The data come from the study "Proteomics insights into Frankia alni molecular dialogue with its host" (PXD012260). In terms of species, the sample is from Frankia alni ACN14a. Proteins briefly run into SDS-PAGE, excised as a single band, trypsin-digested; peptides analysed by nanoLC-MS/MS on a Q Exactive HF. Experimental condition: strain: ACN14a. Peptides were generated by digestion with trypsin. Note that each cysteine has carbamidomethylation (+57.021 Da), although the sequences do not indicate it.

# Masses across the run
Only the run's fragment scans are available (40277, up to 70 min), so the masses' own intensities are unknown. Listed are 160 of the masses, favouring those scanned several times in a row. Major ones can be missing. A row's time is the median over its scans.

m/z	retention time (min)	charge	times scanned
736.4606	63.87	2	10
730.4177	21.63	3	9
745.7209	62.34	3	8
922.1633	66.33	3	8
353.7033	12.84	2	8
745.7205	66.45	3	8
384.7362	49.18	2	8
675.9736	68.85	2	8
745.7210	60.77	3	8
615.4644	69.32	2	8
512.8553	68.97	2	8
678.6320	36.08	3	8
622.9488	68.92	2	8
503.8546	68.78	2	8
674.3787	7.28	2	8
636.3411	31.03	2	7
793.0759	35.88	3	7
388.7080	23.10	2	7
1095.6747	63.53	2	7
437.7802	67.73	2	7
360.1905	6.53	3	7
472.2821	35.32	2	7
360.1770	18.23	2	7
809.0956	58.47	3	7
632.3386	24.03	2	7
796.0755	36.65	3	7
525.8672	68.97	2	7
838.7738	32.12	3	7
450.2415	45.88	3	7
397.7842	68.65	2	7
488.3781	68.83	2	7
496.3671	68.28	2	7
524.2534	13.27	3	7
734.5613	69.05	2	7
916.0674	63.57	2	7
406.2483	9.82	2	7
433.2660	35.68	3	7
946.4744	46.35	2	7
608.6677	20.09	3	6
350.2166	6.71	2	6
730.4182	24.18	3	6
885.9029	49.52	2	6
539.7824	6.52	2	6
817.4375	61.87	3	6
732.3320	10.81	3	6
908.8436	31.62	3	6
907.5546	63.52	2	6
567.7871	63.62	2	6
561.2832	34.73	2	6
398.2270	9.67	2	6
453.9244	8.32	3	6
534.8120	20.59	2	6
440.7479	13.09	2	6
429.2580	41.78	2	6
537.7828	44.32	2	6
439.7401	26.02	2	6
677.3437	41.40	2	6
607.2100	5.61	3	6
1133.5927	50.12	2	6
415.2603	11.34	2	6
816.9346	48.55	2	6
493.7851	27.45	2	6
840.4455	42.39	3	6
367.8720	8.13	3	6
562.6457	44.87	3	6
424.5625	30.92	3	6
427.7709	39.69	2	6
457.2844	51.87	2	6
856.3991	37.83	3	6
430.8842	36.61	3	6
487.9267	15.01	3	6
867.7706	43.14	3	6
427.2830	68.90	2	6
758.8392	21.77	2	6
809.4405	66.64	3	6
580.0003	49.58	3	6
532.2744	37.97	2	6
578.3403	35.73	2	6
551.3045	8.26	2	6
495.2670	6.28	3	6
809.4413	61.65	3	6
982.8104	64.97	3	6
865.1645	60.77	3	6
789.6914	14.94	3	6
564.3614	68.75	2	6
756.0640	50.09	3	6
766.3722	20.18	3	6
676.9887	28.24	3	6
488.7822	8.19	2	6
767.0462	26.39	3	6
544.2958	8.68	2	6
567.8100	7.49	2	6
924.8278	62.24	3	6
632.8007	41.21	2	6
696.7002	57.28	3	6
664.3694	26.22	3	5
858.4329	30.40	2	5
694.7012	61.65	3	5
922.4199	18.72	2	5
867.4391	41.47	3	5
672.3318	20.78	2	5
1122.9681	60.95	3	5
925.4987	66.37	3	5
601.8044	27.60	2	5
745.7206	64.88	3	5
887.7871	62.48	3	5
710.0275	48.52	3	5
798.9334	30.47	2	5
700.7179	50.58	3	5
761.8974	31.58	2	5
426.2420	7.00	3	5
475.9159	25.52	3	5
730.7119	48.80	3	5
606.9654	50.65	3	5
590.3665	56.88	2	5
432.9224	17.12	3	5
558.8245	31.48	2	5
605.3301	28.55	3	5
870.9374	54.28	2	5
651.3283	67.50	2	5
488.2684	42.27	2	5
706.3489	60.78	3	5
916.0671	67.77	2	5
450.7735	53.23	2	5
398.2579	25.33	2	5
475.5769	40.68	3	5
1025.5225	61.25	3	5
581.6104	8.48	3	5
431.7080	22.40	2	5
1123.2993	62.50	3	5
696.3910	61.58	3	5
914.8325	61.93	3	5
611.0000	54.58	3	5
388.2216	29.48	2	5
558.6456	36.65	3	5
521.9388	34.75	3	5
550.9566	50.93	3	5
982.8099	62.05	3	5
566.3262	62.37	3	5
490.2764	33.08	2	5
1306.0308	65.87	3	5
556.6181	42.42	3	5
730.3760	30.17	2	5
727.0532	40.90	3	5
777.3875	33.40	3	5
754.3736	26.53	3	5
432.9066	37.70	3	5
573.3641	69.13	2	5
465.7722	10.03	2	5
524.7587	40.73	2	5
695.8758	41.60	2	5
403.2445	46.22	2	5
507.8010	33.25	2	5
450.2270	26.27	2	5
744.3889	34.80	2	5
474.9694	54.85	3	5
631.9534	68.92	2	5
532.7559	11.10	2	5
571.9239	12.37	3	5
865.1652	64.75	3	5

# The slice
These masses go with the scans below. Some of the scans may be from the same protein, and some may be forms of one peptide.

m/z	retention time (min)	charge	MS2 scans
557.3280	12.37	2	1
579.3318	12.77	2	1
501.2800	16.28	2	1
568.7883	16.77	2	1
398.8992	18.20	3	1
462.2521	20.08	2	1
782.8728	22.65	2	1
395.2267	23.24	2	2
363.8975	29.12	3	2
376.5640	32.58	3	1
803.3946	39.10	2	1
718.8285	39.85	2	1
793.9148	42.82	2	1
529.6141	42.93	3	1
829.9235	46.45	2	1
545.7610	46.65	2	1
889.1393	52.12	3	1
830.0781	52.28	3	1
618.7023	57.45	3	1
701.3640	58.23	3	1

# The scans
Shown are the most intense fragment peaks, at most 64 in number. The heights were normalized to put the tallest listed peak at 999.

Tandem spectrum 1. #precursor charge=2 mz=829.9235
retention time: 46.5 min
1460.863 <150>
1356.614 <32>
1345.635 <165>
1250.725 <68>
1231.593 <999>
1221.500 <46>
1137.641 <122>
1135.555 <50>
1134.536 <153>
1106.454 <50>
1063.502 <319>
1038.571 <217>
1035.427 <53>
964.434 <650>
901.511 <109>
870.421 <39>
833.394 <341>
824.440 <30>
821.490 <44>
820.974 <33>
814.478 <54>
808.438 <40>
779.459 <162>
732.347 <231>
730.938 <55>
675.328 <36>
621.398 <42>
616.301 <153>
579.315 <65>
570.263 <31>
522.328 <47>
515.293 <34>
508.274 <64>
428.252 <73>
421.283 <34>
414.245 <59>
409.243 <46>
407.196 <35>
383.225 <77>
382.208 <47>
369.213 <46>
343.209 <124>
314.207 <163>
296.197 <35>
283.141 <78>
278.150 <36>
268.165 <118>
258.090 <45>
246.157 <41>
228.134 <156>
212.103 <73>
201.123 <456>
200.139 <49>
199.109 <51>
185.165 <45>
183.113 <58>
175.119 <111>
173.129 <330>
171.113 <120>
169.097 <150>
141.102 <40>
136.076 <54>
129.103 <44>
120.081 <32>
Best match: SLLNPAVMTGCTAPAR - 99%
From: Uncharacterized protein (FRAAL1216, Q0RRE2)
Labelled peaks: 1231.593 y12; 964.434 y9; 201.123 b2; 833.394 y8; 173.129 a2; 1063.502 y10; 732.347 y7; 1345.635 y13; 314.207 b3; 228.134 int. LN; 1134.536 y11; 616.301 y12²⁺; 169.097 int. PA; 343.209 y3; 171.113 int. AV; 268.165 int. PAV; 175.119 y1; 283.141 int. NPA; 428.252 b4; 212.103 int. NP; 579.315 b6-NH3; 508.274 b5-NH3; 414.245 y4; 183.113 b2-H2O; 200.139 int. LN-CO; 382.208 int. NPAV; 246.157 y2; 808.438 b8-H2O; 141.102 int. PA-CO; 675.328 y6; 296.197 b3-H2O; 515.293 y5

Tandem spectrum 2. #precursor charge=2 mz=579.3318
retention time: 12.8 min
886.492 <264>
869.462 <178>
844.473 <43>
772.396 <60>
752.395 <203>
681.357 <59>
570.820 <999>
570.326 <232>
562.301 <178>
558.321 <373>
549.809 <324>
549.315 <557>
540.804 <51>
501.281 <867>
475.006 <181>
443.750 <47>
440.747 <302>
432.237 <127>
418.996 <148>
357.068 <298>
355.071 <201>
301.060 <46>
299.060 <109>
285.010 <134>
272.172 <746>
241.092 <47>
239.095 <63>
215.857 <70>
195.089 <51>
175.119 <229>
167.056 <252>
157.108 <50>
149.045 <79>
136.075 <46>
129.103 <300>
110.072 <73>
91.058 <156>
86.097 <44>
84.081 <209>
Best match: RLAYRPEPR - 35% or other - 65%
From: Restriction endonuclease type IV Mrr domain-containing protein (FRAAL3325, Q0RKI9), if the peptide is right
Labelled peaks: 570.820 precursor-NH3²⁺; 501.281 y8²⁺; 272.172 y2; 886.492 b7; 570.326 precursor-H2O²⁺; 175.119 y1; 869.462 b7-NH3; 157.108 y1-H2O; 443.750 b7²⁺; 136.075 Imm-Y; 86.097 Imm-L/I

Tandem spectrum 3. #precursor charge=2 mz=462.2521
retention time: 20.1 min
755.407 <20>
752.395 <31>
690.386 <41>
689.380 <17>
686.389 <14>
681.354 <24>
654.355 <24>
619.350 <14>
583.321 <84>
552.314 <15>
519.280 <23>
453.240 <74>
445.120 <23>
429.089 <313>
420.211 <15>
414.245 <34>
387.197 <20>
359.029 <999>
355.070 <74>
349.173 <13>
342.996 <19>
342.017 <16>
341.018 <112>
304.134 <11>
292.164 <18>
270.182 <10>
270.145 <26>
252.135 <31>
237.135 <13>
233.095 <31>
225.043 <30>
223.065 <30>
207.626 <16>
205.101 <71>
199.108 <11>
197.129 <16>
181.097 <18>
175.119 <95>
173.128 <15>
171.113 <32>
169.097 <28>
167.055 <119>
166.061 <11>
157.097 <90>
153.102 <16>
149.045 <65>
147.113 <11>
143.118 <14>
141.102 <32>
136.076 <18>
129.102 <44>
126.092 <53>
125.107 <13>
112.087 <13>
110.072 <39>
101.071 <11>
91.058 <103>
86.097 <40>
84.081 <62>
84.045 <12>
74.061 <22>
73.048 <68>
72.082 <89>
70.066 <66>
Best match: APTAPVPDR - 60% or other - 40%
From: Uncharacterized protein (FRAAL1216, Q0RRE2), if the peptide is right
Labelled peaks: 175.119 y1; 72.082 Imm-V; 583.321 y5; 70.066 Imm-P; 141.102 a2; 252.135 b3-H2O; 169.097 b2; 270.145 b3; 654.355 y6; 74.061 Imm-T; 755.407 y7; 387.197 y3; 292.164 y5²⁺; 112.087 Imm-R-NH3

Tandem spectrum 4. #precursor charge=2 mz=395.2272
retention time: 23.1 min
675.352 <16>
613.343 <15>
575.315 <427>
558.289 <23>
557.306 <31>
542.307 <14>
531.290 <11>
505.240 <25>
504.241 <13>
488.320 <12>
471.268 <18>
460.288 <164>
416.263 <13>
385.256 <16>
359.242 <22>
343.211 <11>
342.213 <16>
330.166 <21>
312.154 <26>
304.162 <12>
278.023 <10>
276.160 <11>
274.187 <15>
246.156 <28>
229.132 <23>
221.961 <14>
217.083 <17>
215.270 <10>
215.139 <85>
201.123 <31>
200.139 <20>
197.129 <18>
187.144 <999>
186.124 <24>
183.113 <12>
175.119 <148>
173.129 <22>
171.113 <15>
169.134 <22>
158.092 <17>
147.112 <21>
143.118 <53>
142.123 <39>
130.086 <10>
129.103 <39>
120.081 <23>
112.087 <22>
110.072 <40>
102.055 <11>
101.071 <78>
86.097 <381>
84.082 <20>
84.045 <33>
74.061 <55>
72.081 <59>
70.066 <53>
Best match: TIDTLAR - 98%
From: Restriction endonuclease type IV Mrr domain-containing protein (FRAAL3325, Q0RKI9)
Labelled peaks: 187.144 a2; 575.315 y5; 86.097 Imm-L/I; 460.288 y4; 175.119 y1; 215.139 b2; 74.061 a1; 557.306 y5-H2O; 246.156 y2; 312.154 b3-H2O; 229.132 y2-NH3; 558.289 y5-NH3; 359.242 y3; 112.087 Imm-R-NH3; 330.166 b3; 197.129 b2-H2O; 217.083 int. DT; 158.092 y1-NH3; 342.213 y3-NH3

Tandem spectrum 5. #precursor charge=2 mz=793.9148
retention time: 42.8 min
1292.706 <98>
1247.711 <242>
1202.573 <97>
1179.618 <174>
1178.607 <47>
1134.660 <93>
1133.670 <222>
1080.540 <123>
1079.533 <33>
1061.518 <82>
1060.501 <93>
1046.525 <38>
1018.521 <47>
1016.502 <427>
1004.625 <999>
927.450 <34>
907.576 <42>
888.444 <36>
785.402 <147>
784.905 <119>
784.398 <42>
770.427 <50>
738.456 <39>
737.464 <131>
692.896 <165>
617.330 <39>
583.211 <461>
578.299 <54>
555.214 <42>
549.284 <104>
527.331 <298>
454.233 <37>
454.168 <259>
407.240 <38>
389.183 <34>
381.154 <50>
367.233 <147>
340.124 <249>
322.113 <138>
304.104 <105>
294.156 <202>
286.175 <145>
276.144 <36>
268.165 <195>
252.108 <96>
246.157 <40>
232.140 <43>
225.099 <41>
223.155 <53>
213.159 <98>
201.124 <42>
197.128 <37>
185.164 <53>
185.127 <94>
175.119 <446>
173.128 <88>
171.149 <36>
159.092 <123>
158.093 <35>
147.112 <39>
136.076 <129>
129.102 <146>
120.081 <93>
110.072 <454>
Best match: DSHNEPLGPIPGVVR - 99%
From: Lipoprotein (FRAAL0083, Q0RUH4)
Labelled peaks: 1004.625 y10; 583.211 b5; 110.072 Imm-H; 175.119 y1; 527.331 y5; 454.168 b4; 340.124 b3; 1247.711 y12; 1133.670 y11; 268.165 int. PLG; 785.402 precursor-NH3²⁺; 367.233 int. IPGV; 322.113 b3-H2O; 737.464 y7; 784.905 precursor-H2O²⁺; 252.108 int. HN; 1060.501 b10; 381.154 int. HNE; 907.576 y9; 555.214 a5; 225.099 int. SH; 454.233 int. NEPL; 158.093 y1-NH3

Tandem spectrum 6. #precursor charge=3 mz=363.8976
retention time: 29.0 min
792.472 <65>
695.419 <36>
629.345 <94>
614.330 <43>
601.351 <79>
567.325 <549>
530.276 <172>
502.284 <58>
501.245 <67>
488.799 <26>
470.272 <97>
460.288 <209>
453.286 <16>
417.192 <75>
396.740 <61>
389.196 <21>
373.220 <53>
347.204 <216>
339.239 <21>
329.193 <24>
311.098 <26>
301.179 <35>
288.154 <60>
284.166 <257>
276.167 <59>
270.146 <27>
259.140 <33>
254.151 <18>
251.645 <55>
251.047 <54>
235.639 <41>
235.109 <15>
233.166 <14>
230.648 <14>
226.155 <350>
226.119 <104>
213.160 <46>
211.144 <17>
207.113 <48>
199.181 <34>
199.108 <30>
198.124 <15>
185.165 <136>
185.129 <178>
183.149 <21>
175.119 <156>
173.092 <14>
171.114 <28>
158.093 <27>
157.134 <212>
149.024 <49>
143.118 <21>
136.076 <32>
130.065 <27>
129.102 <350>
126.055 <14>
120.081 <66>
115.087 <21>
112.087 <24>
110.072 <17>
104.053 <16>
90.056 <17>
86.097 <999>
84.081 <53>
Best match: IALPKPPPTR - 99%
From: Restriction endonuclease type IV Mrr domain-containing protein (FRAAL3325, Q0RKI9)
Labelled peaks: 86.097 Imm-L/I; 567.325 y5; 226.155 int. PK; 284.166 y5²⁺; 157.134 a2; 185.129 b2; 175.119 y1; 470.272 y4; 792.472 y7; 396.740 y7²⁺; 276.167 y2; 373.220 y3; 84.081 Imm-K-NH3; 235.639 y4²⁺; 695.419 y6; 259.140 y2-NH3; 199.108 int. PT; 171.114 int. PT-CO; 158.093 y1-NH3; 488.799 y9²⁺; 112.087 Imm-R-NH3; 339.239 int. LPK; 183.149 int. LP-CO; 211.144 int. LP; 453.286 y8²⁺
Apparently also in the isolation window: MRELVLATR, 3+, precursor 363.55. Ions: 347.204 y3; 417.192 b3; 460.288 y4; 530.276 b4; 629.345 b5

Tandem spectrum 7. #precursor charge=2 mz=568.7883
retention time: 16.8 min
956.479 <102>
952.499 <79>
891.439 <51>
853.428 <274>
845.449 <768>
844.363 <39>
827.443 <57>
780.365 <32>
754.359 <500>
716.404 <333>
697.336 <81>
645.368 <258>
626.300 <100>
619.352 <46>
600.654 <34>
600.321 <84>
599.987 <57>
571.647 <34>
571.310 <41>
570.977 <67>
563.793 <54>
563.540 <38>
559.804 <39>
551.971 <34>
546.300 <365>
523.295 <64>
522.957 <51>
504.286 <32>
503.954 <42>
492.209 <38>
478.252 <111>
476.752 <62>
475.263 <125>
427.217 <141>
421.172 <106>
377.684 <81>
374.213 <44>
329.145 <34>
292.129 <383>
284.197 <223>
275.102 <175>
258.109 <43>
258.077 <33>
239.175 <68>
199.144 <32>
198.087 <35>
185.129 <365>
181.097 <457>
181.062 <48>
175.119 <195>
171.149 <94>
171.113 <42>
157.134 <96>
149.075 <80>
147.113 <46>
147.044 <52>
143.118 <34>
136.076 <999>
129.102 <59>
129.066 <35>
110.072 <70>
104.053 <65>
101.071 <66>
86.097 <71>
Best match: YQEAVATAQR - 99%
From: Restriction endonuclease type IV Mrr domain-containing protein (FRAAL3325, Q0RKI9)
Labelled peaks: 136.076 Imm-Y; 845.449 y8; 292.129 b2; 546.300 y5; 716.404 y7; 645.368 y6; 175.119 y1; 275.102 b2-NH3; 475.263 y4; 478.252 y9-H2O²⁺; 421.172 b3; 956.479 y9-NH3; 101.071 Imm-Q; 827.443 y8-H2O; 374.213 y3; 258.109 int. QE; 171.113 int. AV; 492.209 b4; 329.145 int. QEA; 143.118 int. AV-CO
Apparently also in the isolation window: LAVVGAGQHER, 2+, precursor 568.81. Ions: 185.129 b2; 284.197 b3; 626.300 y5; 697.336 y6; 754.359 y7; 853.428 y8; 952.499 y9

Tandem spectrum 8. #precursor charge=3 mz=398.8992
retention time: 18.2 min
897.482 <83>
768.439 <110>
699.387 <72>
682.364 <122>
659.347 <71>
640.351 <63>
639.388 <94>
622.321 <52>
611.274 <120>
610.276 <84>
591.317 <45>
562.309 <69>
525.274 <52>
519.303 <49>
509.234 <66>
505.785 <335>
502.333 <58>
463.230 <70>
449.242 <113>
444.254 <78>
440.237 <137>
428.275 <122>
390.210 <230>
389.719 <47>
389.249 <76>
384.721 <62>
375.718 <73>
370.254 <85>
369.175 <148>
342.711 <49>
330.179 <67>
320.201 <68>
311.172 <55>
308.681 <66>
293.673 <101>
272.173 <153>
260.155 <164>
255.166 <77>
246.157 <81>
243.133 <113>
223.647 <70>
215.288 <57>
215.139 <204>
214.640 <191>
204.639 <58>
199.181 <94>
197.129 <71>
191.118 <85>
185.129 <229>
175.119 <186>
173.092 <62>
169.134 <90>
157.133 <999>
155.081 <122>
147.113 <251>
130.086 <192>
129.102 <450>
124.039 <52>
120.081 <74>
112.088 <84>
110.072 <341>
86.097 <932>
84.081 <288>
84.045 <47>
Best match: ALLEEHLNKK - 99%
From: Restriction endonuclease type IV Mrr domain-containing protein (FRAAL3325, Q0RKI9)
Labelled peaks: 157.133 a2; 86.097 Imm-L/I; 129.102 y1-H2O; 110.072 Imm-H; 505.785 y8²⁺; 84.081 Imm-K-NH3; 147.113 y1; 185.129 b2; 215.139 int. LE-CO; 130.086 y1-NH3; 440.237 y7-H2O²⁺; 449.242 y7²⁺; 243.133 int. LE; 768.439 y6; 639.388 y5; 897.482 y7; 389.249 y3; 375.718 y6-H2O²⁺; 320.201 y5²⁺; 509.234 int. LEEH; 384.721 y6²⁺; 502.333 y4; 84.045 Imm-E-H2O

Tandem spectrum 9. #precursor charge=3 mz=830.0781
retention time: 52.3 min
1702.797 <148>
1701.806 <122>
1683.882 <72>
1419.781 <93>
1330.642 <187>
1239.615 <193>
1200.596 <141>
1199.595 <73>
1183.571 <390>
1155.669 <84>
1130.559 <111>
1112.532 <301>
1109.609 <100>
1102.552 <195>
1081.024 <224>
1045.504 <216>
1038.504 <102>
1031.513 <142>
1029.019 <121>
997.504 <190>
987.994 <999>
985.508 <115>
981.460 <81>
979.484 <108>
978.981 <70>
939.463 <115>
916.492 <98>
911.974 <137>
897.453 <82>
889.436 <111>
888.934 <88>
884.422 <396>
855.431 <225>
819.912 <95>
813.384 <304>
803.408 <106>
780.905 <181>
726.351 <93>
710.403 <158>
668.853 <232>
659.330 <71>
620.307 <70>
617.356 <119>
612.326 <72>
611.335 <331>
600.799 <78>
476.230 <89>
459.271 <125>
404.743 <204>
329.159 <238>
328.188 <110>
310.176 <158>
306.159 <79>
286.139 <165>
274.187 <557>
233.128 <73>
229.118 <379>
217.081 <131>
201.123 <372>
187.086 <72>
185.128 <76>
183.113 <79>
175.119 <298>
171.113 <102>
Best match: TDSGASFIAAQSLHADLSAADAAAAR - 99%
From: Secreted protein (FRAAL3891, Q0RIY1)
Labelled peaks: 175.119 y1; 855.431 y18²⁺; 1102.552 y12; 1239.615 y13; 1031.513 y11; 911.974 y19²⁺; 217.081 b2; 459.271 y5; 1029.019 y21²⁺; 985.508 y20²⁺; 803.408 y9; 916.492 y10; 819.912 y17²⁺; 620.307 y13²⁺

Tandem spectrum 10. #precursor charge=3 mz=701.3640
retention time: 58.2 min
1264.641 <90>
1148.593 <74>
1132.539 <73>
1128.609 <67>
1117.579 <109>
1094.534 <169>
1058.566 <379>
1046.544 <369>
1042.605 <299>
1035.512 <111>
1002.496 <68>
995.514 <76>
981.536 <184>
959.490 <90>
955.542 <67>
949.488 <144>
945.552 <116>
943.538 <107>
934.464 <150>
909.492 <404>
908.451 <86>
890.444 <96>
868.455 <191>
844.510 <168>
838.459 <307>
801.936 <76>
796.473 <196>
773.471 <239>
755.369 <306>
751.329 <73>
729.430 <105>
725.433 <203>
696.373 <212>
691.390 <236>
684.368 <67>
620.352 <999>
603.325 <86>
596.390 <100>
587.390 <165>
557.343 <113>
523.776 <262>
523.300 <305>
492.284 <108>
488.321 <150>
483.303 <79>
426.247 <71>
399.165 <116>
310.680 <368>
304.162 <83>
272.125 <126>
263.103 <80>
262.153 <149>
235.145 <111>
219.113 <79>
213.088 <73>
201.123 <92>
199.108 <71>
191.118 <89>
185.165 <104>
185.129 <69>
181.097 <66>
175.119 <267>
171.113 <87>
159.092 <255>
Best match: FGPPTPVPDWVAFAPPGPPR - 99%
From: Restriction endonuclease type IV Mrr domain-containing protein (FRAAL3325, Q0RKI9)
Labelled peaks: 620.352 y6; 909.492 y9; 310.680 y6²⁺; 838.459 y8; 523.300 y5; 175.119 y1; 159.092 Imm-W; 691.390 y7; 696.373 b7; 1094.534 b10; 262.153 y5²⁺; 399.165 int. PDW; 492.284 int. PPTPV; 890.444 b9-H2O; 1264.641 b12; 191.118 int. AF-CO; 171.113 int. VA; 603.325 y6-NH3; 908.451 b9; 219.113 int. AF; 213.088 int. PD; 199.108 int. PT; 426.247 y4; 181.097 int. PT-H2O
Apparently also in the isolation window: RVVQLEAFDPTAWVTIVR, 3+, precursor 700.72. Ions: 483.303 b4; 488.321 y4; 587.390 y5; 596.390 b5; 725.433 b6; 773.471 y6; 796.473 b7; 844.510 y7; 943.538 b8; 945.552 y8; 1042.605 y9; 1058.566 b9

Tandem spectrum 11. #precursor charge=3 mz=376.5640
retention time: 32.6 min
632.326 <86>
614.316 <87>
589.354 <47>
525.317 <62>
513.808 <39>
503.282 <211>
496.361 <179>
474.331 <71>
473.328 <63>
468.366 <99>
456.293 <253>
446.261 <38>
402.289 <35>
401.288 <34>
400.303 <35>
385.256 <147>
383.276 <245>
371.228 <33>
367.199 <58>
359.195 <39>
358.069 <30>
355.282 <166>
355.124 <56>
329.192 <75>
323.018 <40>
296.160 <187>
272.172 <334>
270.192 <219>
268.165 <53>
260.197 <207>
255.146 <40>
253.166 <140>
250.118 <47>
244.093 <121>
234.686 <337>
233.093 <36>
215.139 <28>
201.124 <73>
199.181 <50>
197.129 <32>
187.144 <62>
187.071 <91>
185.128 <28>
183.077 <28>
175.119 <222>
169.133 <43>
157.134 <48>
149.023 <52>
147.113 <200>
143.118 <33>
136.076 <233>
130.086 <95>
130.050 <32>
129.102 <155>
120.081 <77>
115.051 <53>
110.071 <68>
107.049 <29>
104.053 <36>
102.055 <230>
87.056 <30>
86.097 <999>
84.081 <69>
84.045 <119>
Best match: IRLIEGGELK - 99%
From: Restriction endonuclease type IV Mrr domain-containing protein (FRAAL3325, Q0RKI9)
Labelled peaks: 86.097 Imm-L/I; 383.276 b3; 102.055 Imm-E; 270.192 b2; 503.282 y5; 260.197 y2; 147.113 y1; 496.361 b4; 355.282 a3; 129.102 y1-H2O; 253.166 b2-NH3; 244.093 int. EGG; 84.045 Imm-E-H2O; 468.366 a4; 130.086 y1-NH3; 187.071 int. EG; 614.316 y6-H2O; 632.326 y6; 84.081 Imm-K-NH3; 115.051 int. GG; 446.261 y4; 371.228 y3-H2O; 87.056 int. GG-CO

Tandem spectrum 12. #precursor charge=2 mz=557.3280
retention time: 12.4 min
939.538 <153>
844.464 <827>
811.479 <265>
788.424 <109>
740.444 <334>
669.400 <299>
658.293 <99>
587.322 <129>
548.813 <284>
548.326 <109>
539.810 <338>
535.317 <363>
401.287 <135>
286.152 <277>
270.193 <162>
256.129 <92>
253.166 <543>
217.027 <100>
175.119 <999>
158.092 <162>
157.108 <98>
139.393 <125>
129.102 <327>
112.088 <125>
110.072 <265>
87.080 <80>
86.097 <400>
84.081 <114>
Best match: IRGTVAAAAQR - 99%
From: Holo-[acyl-carrier-protein] synthase (acpS, Q0RRN3)
Labelled peaks: 175.119 y1; 844.464 y9; 253.166 b2-NH3; 86.097 Imm-L/I; 740.444 b8; 669.400 b7; 548.813 precursor-NH3²⁺; 286.152 y2-NH3; 811.479 b9; 158.092 y1-NH3; 270.193 b2; 939.538 b10; 587.322 y6; 112.088 Imm-R-NH3; 548.326 precursor-H2O²⁺; 157.108 y1-H2O

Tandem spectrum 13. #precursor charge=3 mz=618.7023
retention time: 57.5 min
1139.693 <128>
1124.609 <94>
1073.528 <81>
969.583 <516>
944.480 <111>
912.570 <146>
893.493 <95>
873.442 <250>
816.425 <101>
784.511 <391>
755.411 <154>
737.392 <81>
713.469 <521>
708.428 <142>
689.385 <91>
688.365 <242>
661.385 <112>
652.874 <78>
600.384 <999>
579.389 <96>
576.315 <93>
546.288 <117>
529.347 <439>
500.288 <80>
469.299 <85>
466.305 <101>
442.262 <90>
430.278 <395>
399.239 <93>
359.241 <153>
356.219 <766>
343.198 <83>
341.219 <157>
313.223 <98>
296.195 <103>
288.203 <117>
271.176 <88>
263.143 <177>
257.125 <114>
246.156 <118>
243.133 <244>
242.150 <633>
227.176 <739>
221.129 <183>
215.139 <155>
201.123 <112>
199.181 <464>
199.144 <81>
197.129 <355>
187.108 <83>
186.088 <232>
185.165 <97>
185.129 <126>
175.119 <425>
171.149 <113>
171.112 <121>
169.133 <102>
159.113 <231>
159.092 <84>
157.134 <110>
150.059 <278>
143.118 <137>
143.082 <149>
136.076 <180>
Best match: unknown

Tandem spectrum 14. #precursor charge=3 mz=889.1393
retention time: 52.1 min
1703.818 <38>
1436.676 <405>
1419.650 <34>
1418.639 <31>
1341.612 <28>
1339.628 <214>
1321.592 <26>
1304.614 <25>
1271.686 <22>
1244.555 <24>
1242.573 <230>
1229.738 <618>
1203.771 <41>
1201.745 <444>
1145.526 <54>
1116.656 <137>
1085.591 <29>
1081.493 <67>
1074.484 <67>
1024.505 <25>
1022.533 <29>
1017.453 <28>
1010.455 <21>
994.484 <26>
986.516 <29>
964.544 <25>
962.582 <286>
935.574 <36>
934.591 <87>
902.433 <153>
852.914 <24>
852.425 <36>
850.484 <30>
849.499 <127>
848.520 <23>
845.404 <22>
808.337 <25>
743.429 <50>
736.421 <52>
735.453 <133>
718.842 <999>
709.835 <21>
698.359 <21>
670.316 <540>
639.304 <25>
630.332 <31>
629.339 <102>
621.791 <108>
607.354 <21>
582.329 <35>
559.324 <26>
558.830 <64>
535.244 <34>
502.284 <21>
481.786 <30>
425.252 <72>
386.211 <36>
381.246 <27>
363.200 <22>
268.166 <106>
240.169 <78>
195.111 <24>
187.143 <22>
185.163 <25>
Best match: GRPASLPGLLPGLPPPAGDGSEPTAGGAR - 99%
From: Uncharacterized protein (FRAAL1216, Q0RRE2)
Labelled peaks: 718.842 y16²⁺; 1229.738 b13; 670.316 y15²⁺; 1201.745 a13; 1436.676 y16; 962.582 b10; 1242.573 y14; 1339.628 y15; 902.433 y10; 1116.656 b12; 849.499 b9; 621.791 y14²⁺; 268.166 int. LPG; 629.339 y7; 934.591 a10; 425.252 b9²⁺; 1074.484 y12; 558.830 b12²⁺; 1145.526 y13; 736.421 b8; 1703.818 y19; 852.425 y19²⁺; 582.329 b6; 1419.650 y16-NH3; 1017.453 y11; 559.324 int. PGLPPP; 195.111 int. PP; 845.404 y9; 709.835 y16-H2O²⁺

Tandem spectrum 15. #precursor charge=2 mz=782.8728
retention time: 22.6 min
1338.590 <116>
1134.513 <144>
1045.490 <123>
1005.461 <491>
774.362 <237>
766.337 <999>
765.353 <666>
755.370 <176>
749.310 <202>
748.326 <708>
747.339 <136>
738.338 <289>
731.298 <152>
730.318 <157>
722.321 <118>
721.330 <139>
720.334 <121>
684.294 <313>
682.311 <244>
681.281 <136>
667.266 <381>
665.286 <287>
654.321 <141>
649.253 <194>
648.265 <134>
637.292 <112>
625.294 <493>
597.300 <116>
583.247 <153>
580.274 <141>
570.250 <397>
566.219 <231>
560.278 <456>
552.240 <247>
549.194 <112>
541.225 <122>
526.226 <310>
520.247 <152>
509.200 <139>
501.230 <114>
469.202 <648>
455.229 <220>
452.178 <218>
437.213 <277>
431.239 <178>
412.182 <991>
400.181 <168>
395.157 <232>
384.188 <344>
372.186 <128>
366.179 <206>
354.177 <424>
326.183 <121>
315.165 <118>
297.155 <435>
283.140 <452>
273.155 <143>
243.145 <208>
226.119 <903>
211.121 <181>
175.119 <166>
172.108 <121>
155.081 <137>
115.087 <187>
Best match: ARYEQELDEAQGR - 90%
From: Restriction endonuclease type IV Mrr domain-containing protein (FRAAL3325, Q0RKI9)
Labelled peaks: 1005.461 b8; 560.278 y5; 738.338 y12-H2O²⁺; 437.213 b7-NH3²⁺; 774.362 precursor-NH3²⁺; 211.121 b2-NH3; 431.239 y4; 175.119 y1; 520.247 b4; 1134.513 b9; 747.339 y12²⁺; 1045.490 y9

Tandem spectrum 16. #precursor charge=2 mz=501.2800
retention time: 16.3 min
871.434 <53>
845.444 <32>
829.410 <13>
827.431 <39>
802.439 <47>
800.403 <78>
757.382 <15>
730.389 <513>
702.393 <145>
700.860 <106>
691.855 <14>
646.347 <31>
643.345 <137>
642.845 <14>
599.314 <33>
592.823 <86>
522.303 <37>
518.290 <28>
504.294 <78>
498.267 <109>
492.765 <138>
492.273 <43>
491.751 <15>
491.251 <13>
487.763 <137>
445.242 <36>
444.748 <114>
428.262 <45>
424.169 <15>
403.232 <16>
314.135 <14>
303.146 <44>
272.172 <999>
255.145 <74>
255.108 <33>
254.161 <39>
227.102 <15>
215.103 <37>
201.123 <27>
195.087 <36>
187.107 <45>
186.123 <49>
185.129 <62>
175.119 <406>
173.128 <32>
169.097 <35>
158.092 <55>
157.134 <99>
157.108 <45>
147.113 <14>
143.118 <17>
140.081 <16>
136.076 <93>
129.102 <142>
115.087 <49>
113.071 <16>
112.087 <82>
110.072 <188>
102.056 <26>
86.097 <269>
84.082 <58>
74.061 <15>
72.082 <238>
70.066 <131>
Best match: LAYRPEPR - 99%
From: Restriction endonuclease type IV Mrr domain-containing protein (FRAAL3325, Q0RKI9)
Labelled peaks: 272.172 y2; 730.389 b6; 175.119 y1; 86.097 Imm-L/I; 702.393 a6; 492.765 precursor-NH3²⁺; 70.066 Imm-P; 498.267 y4; 157.134 a2; 136.076 Imm-Y; 112.087 Imm-R-NH3; 504.294 b4; 800.403 y6-NH3; 255.145 y2-NH3; 185.129 b2; 158.092 y1-NH3; 157.108 y1-H2O; 492.273 precursor-H2O²⁺; 254.161 y2-H2O; 102.056 Imm-E; 227.102 int. PE

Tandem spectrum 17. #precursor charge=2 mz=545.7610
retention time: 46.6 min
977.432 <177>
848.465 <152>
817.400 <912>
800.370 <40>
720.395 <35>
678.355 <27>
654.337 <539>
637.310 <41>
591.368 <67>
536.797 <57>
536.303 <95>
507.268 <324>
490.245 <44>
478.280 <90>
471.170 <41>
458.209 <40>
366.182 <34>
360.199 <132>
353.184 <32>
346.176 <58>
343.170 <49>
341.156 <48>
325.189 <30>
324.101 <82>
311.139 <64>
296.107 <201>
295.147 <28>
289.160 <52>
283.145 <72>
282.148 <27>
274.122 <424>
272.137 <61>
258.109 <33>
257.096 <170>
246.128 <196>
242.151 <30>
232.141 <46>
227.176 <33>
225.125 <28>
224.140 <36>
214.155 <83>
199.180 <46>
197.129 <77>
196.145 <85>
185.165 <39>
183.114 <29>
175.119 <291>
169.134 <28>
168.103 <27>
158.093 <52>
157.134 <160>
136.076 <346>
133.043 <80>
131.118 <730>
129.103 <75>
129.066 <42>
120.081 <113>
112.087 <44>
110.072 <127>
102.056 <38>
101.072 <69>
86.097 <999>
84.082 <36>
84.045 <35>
Best match: LCYFFANR - 99%
From: Uncharacterized protein (FRAAL1216, Q0RRE2)
Labelled peaks: 86.097 Imm-L/I; 817.400 y6; 654.337 y5; 274.122 b2; 136.076 Imm-Y; 507.268 y4; 175.119 y1; 296.107 int. CY-CO; 246.128 a2; 977.432 y7; 360.199 y3; 120.081 Imm-F; 324.101 int. CY; 133.043 Imm-C(cam); 283.145 int. YF-CO; 311.139 int. YF; 272.137 y2-NH3; 289.160 y2; 158.093 y1-NH3; 343.170 y3-NH3; 112.087 Imm-R-NH3; 490.245 y4-NH3; 471.170 int. CYF; 637.310 y5-NH3; 458.209 int. YFF; 800.370 y6-NH3; 366.182 int. FFA; 295.147 int. FF

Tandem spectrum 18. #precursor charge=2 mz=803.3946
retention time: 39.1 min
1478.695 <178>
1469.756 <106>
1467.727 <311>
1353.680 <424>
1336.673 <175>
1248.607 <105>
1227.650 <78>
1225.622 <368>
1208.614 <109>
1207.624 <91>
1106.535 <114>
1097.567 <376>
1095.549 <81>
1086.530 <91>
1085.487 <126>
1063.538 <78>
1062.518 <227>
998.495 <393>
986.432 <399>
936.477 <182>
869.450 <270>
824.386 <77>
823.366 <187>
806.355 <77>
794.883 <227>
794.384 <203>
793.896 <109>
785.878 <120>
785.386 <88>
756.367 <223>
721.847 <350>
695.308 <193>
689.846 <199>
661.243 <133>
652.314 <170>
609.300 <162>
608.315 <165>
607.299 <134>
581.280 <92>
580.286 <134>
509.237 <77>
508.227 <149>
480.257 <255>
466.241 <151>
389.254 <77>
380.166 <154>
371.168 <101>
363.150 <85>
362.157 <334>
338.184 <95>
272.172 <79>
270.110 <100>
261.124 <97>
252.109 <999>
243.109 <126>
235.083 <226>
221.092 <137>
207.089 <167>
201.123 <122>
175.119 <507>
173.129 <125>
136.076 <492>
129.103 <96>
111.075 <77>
Best match: HNQQVELFEAAYR picked at isotope +1 - 99%
From: Restriction endonuclease type IV Mrr domain-containing protein (FRAAL3325, Q0RKI9)
Labelled peaks: 252.109 b2; 175.119 y1; 136.076 Imm-Y; 1353.680 y11; 998.495 y8; 1097.567 y9; 1225.622 y10; 362.157 b3-H2O; 1467.727 y12; 869.450 y7; 480.257 y4; 794.883 precursor-NH3²⁺ iso1; 235.083 b2-NH3; 756.367 y6; 794.384 precursor-NH3²⁺; 609.300 y5; 380.166 b3; 508.227 b4; 607.299 b5; 243.109 int. NQ; 793.896 precursor-H2O²⁺; 371.168 int. NQQ; 338.184 y2

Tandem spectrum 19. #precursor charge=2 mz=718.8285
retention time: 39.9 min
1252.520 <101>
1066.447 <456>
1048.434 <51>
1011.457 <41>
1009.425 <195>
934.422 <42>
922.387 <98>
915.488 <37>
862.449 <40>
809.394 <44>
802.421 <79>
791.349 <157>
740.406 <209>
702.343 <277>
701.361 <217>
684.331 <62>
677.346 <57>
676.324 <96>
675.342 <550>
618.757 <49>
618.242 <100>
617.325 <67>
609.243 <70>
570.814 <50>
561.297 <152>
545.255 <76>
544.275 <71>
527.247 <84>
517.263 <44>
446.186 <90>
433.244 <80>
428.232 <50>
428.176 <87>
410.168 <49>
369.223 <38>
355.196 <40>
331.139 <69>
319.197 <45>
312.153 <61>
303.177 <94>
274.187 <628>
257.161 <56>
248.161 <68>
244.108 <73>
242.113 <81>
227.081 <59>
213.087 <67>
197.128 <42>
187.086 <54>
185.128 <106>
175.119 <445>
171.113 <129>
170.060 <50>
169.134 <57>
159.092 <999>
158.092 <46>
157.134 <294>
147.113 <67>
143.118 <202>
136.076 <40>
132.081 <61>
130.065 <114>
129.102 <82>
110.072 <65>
Best match: ALWGSMDDQNATK - 99%
From: Restriction endonuclease type IV Mrr domain-containing protein (FRAAL3325, Q0RKI9)
Labelled peaks: 159.092 Imm-W; 1066.447 y10; 157.134 a2; 1009.425 y9; 791.349 y7; 561.297 y5; 185.128 b2; 1252.520 y11; 618.242 y11-NH3²⁺; 922.387 y8; 676.324 y6; 129.102 y1-H2O; 433.244 y4; 544.275 y5-NH3; 331.139 int. WGS; 248.161 y2; 147.113 y1; 1048.434 y10-H2O; 428.232 b4; 319.197 y3

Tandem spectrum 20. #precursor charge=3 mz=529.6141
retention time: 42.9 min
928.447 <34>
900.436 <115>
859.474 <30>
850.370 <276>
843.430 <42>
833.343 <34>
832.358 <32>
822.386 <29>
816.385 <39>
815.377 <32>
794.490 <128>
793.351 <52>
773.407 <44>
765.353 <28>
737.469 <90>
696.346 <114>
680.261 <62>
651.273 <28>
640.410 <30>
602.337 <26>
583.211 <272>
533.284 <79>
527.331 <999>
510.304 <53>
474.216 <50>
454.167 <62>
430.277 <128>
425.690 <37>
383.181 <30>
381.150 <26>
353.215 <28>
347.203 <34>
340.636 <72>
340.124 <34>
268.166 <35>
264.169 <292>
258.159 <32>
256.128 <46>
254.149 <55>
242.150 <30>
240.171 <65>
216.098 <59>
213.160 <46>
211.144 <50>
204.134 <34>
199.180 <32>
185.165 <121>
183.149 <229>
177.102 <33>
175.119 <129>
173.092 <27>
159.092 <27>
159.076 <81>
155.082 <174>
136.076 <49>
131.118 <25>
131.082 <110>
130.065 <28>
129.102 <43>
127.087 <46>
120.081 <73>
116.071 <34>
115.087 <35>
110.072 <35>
Same neutral mass as scan 5, at another charge and at about the same time. Shared peaks include scan 5's b3, b4, b5, y1, y5 and y7.
Best match: DSHNEPLGPIPGVVR - 99%
From: Lipoprotein (FRAAL0083, Q0RUH4)
Labelled peaks: 527.331 y5; 264.169 y5²⁺; 850.370 b8; 583.211 b5; 183.149 int. PL-CO; 155.082 int. GP; 175.119 y1; 794.490 y8; 430.277 y4; 737.469 y7; 340.636 b6²⁺; 680.261 b6; 454.167 b4; 254.149 int. PGV; 510.304 y5-NH3; 793.351 b7; 474.216 b9²⁺; 211.144 int. PL; 127.087 int. GP-CO; 425.690 b8²⁺; 268.166 int. PLG; 110.072 Imm-H; 833.343 b8-NH3; 340.124 b3; 832.358 b8-H2O; 640.410 y6; 765.353 a7; 381.150 int. HNE
Apparently also in the isolation window: SAGFYWATR, 2+, precursor 529.76. Ions: 159.076 b2; 216.098 b3; 347.203 y3; 533.284 y4; 696.346 y5; 900.436 y7

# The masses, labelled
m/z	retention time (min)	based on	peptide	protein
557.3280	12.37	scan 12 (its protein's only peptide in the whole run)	IRGTVAAAAQR	acpS (rests on one peptide)
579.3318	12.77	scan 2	RLAYRPEPR (only a guess)	Restriction endonuclease type IV Mrr domain-containing protein (Q0RKI9), if the peptide is right
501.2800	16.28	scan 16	LAYRPEPR	Restriction endonuclease type IV Mrr domain-containing protein (Q0RKI9)
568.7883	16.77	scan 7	YQEAVATAQR	Restriction endonuclease type IV Mrr domain-containing protein (Q0RKI9)
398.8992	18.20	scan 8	ALLEEHLNKK	Restriction endonuclease type IV Mrr domain-containing protein (Q0RKI9)
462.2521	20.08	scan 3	APTAPVPDR (uncertain)	Uncharacterized protein (Q0RRE2), if the peptide is right
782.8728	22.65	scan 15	ARYEQELDEAQGR	Restriction endonuclease type IV Mrr domain-containing protein (Q0RKI9)
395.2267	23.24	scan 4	TIDTLAR	Restriction endonuclease type IV Mrr domain-containing protein (Q0RKI9)
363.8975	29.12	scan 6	IALPKPPPTR	Restriction endonuclease type IV Mrr domain-containing protein (Q0RKI9)
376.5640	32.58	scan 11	IRLIEGGELK	Restriction endonuclease type IV Mrr domain-containing protein (Q0RKI9)
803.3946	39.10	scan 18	HNQQVELFEAAYR picked at isotope +1	Restriction endonuclease type IV Mrr domain-containing protein (Q0RKI9)
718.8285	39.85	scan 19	ALWGSMDDQNATK	Restriction endonuclease type IV Mrr domain-containing protein (Q0RKI9)
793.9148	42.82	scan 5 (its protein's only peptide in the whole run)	DSHNEPLGPIPGVVR	Lipoprotein (Q0RUH4) (rests on one peptide)
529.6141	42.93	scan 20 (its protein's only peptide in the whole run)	DSHNEPLGPIPGVVR	Lipoprotein (Q0RUH4) (rests on one peptide)
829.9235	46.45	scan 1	SLLNPAVMTGCTAPAR	Uncharacterized protein (Q0RRE2)
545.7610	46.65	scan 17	LCYFFANR	Uncharacterized protein (Q0RRE2)
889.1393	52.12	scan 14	GRPASLPGLLPGLPPPAGDGSEPTAGGAR	Uncharacterized protein (Q0RRE2)
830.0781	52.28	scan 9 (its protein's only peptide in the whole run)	TDSGASFIAAQSLHADLSAADAAAAR	Secreted protein (Q0RIY1) (rests on one peptide)
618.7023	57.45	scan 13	not assigned	-
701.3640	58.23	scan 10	FGPPTPVPDWVAFAPPGPPR	Restriction endonuclease type IV Mrr domain-containing protein (Q0RKI9)

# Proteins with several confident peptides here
- Scans 1, 14 and 17: 3 peptides of Uncharacterized protein (FRAAL1216, Q0RRE2). These scans cover residues 167-195, 275-290 and 360-367 of its 403 residues. Scan 3 may belong here too.
- Scans 4, 6, 7, 8, 10, 11, 15, 16, 18 and 19: 10 peptides of Restriction endonuclease type IV Mrr domain-containing protein (FRAAL3325, Q0RKI9). These scans cover residues 50-69, 79-101, 131-143, 173-180, 208-214, 410-422, 446-465 and 468-477 of its 482 residues. Scan 2 may belong here too.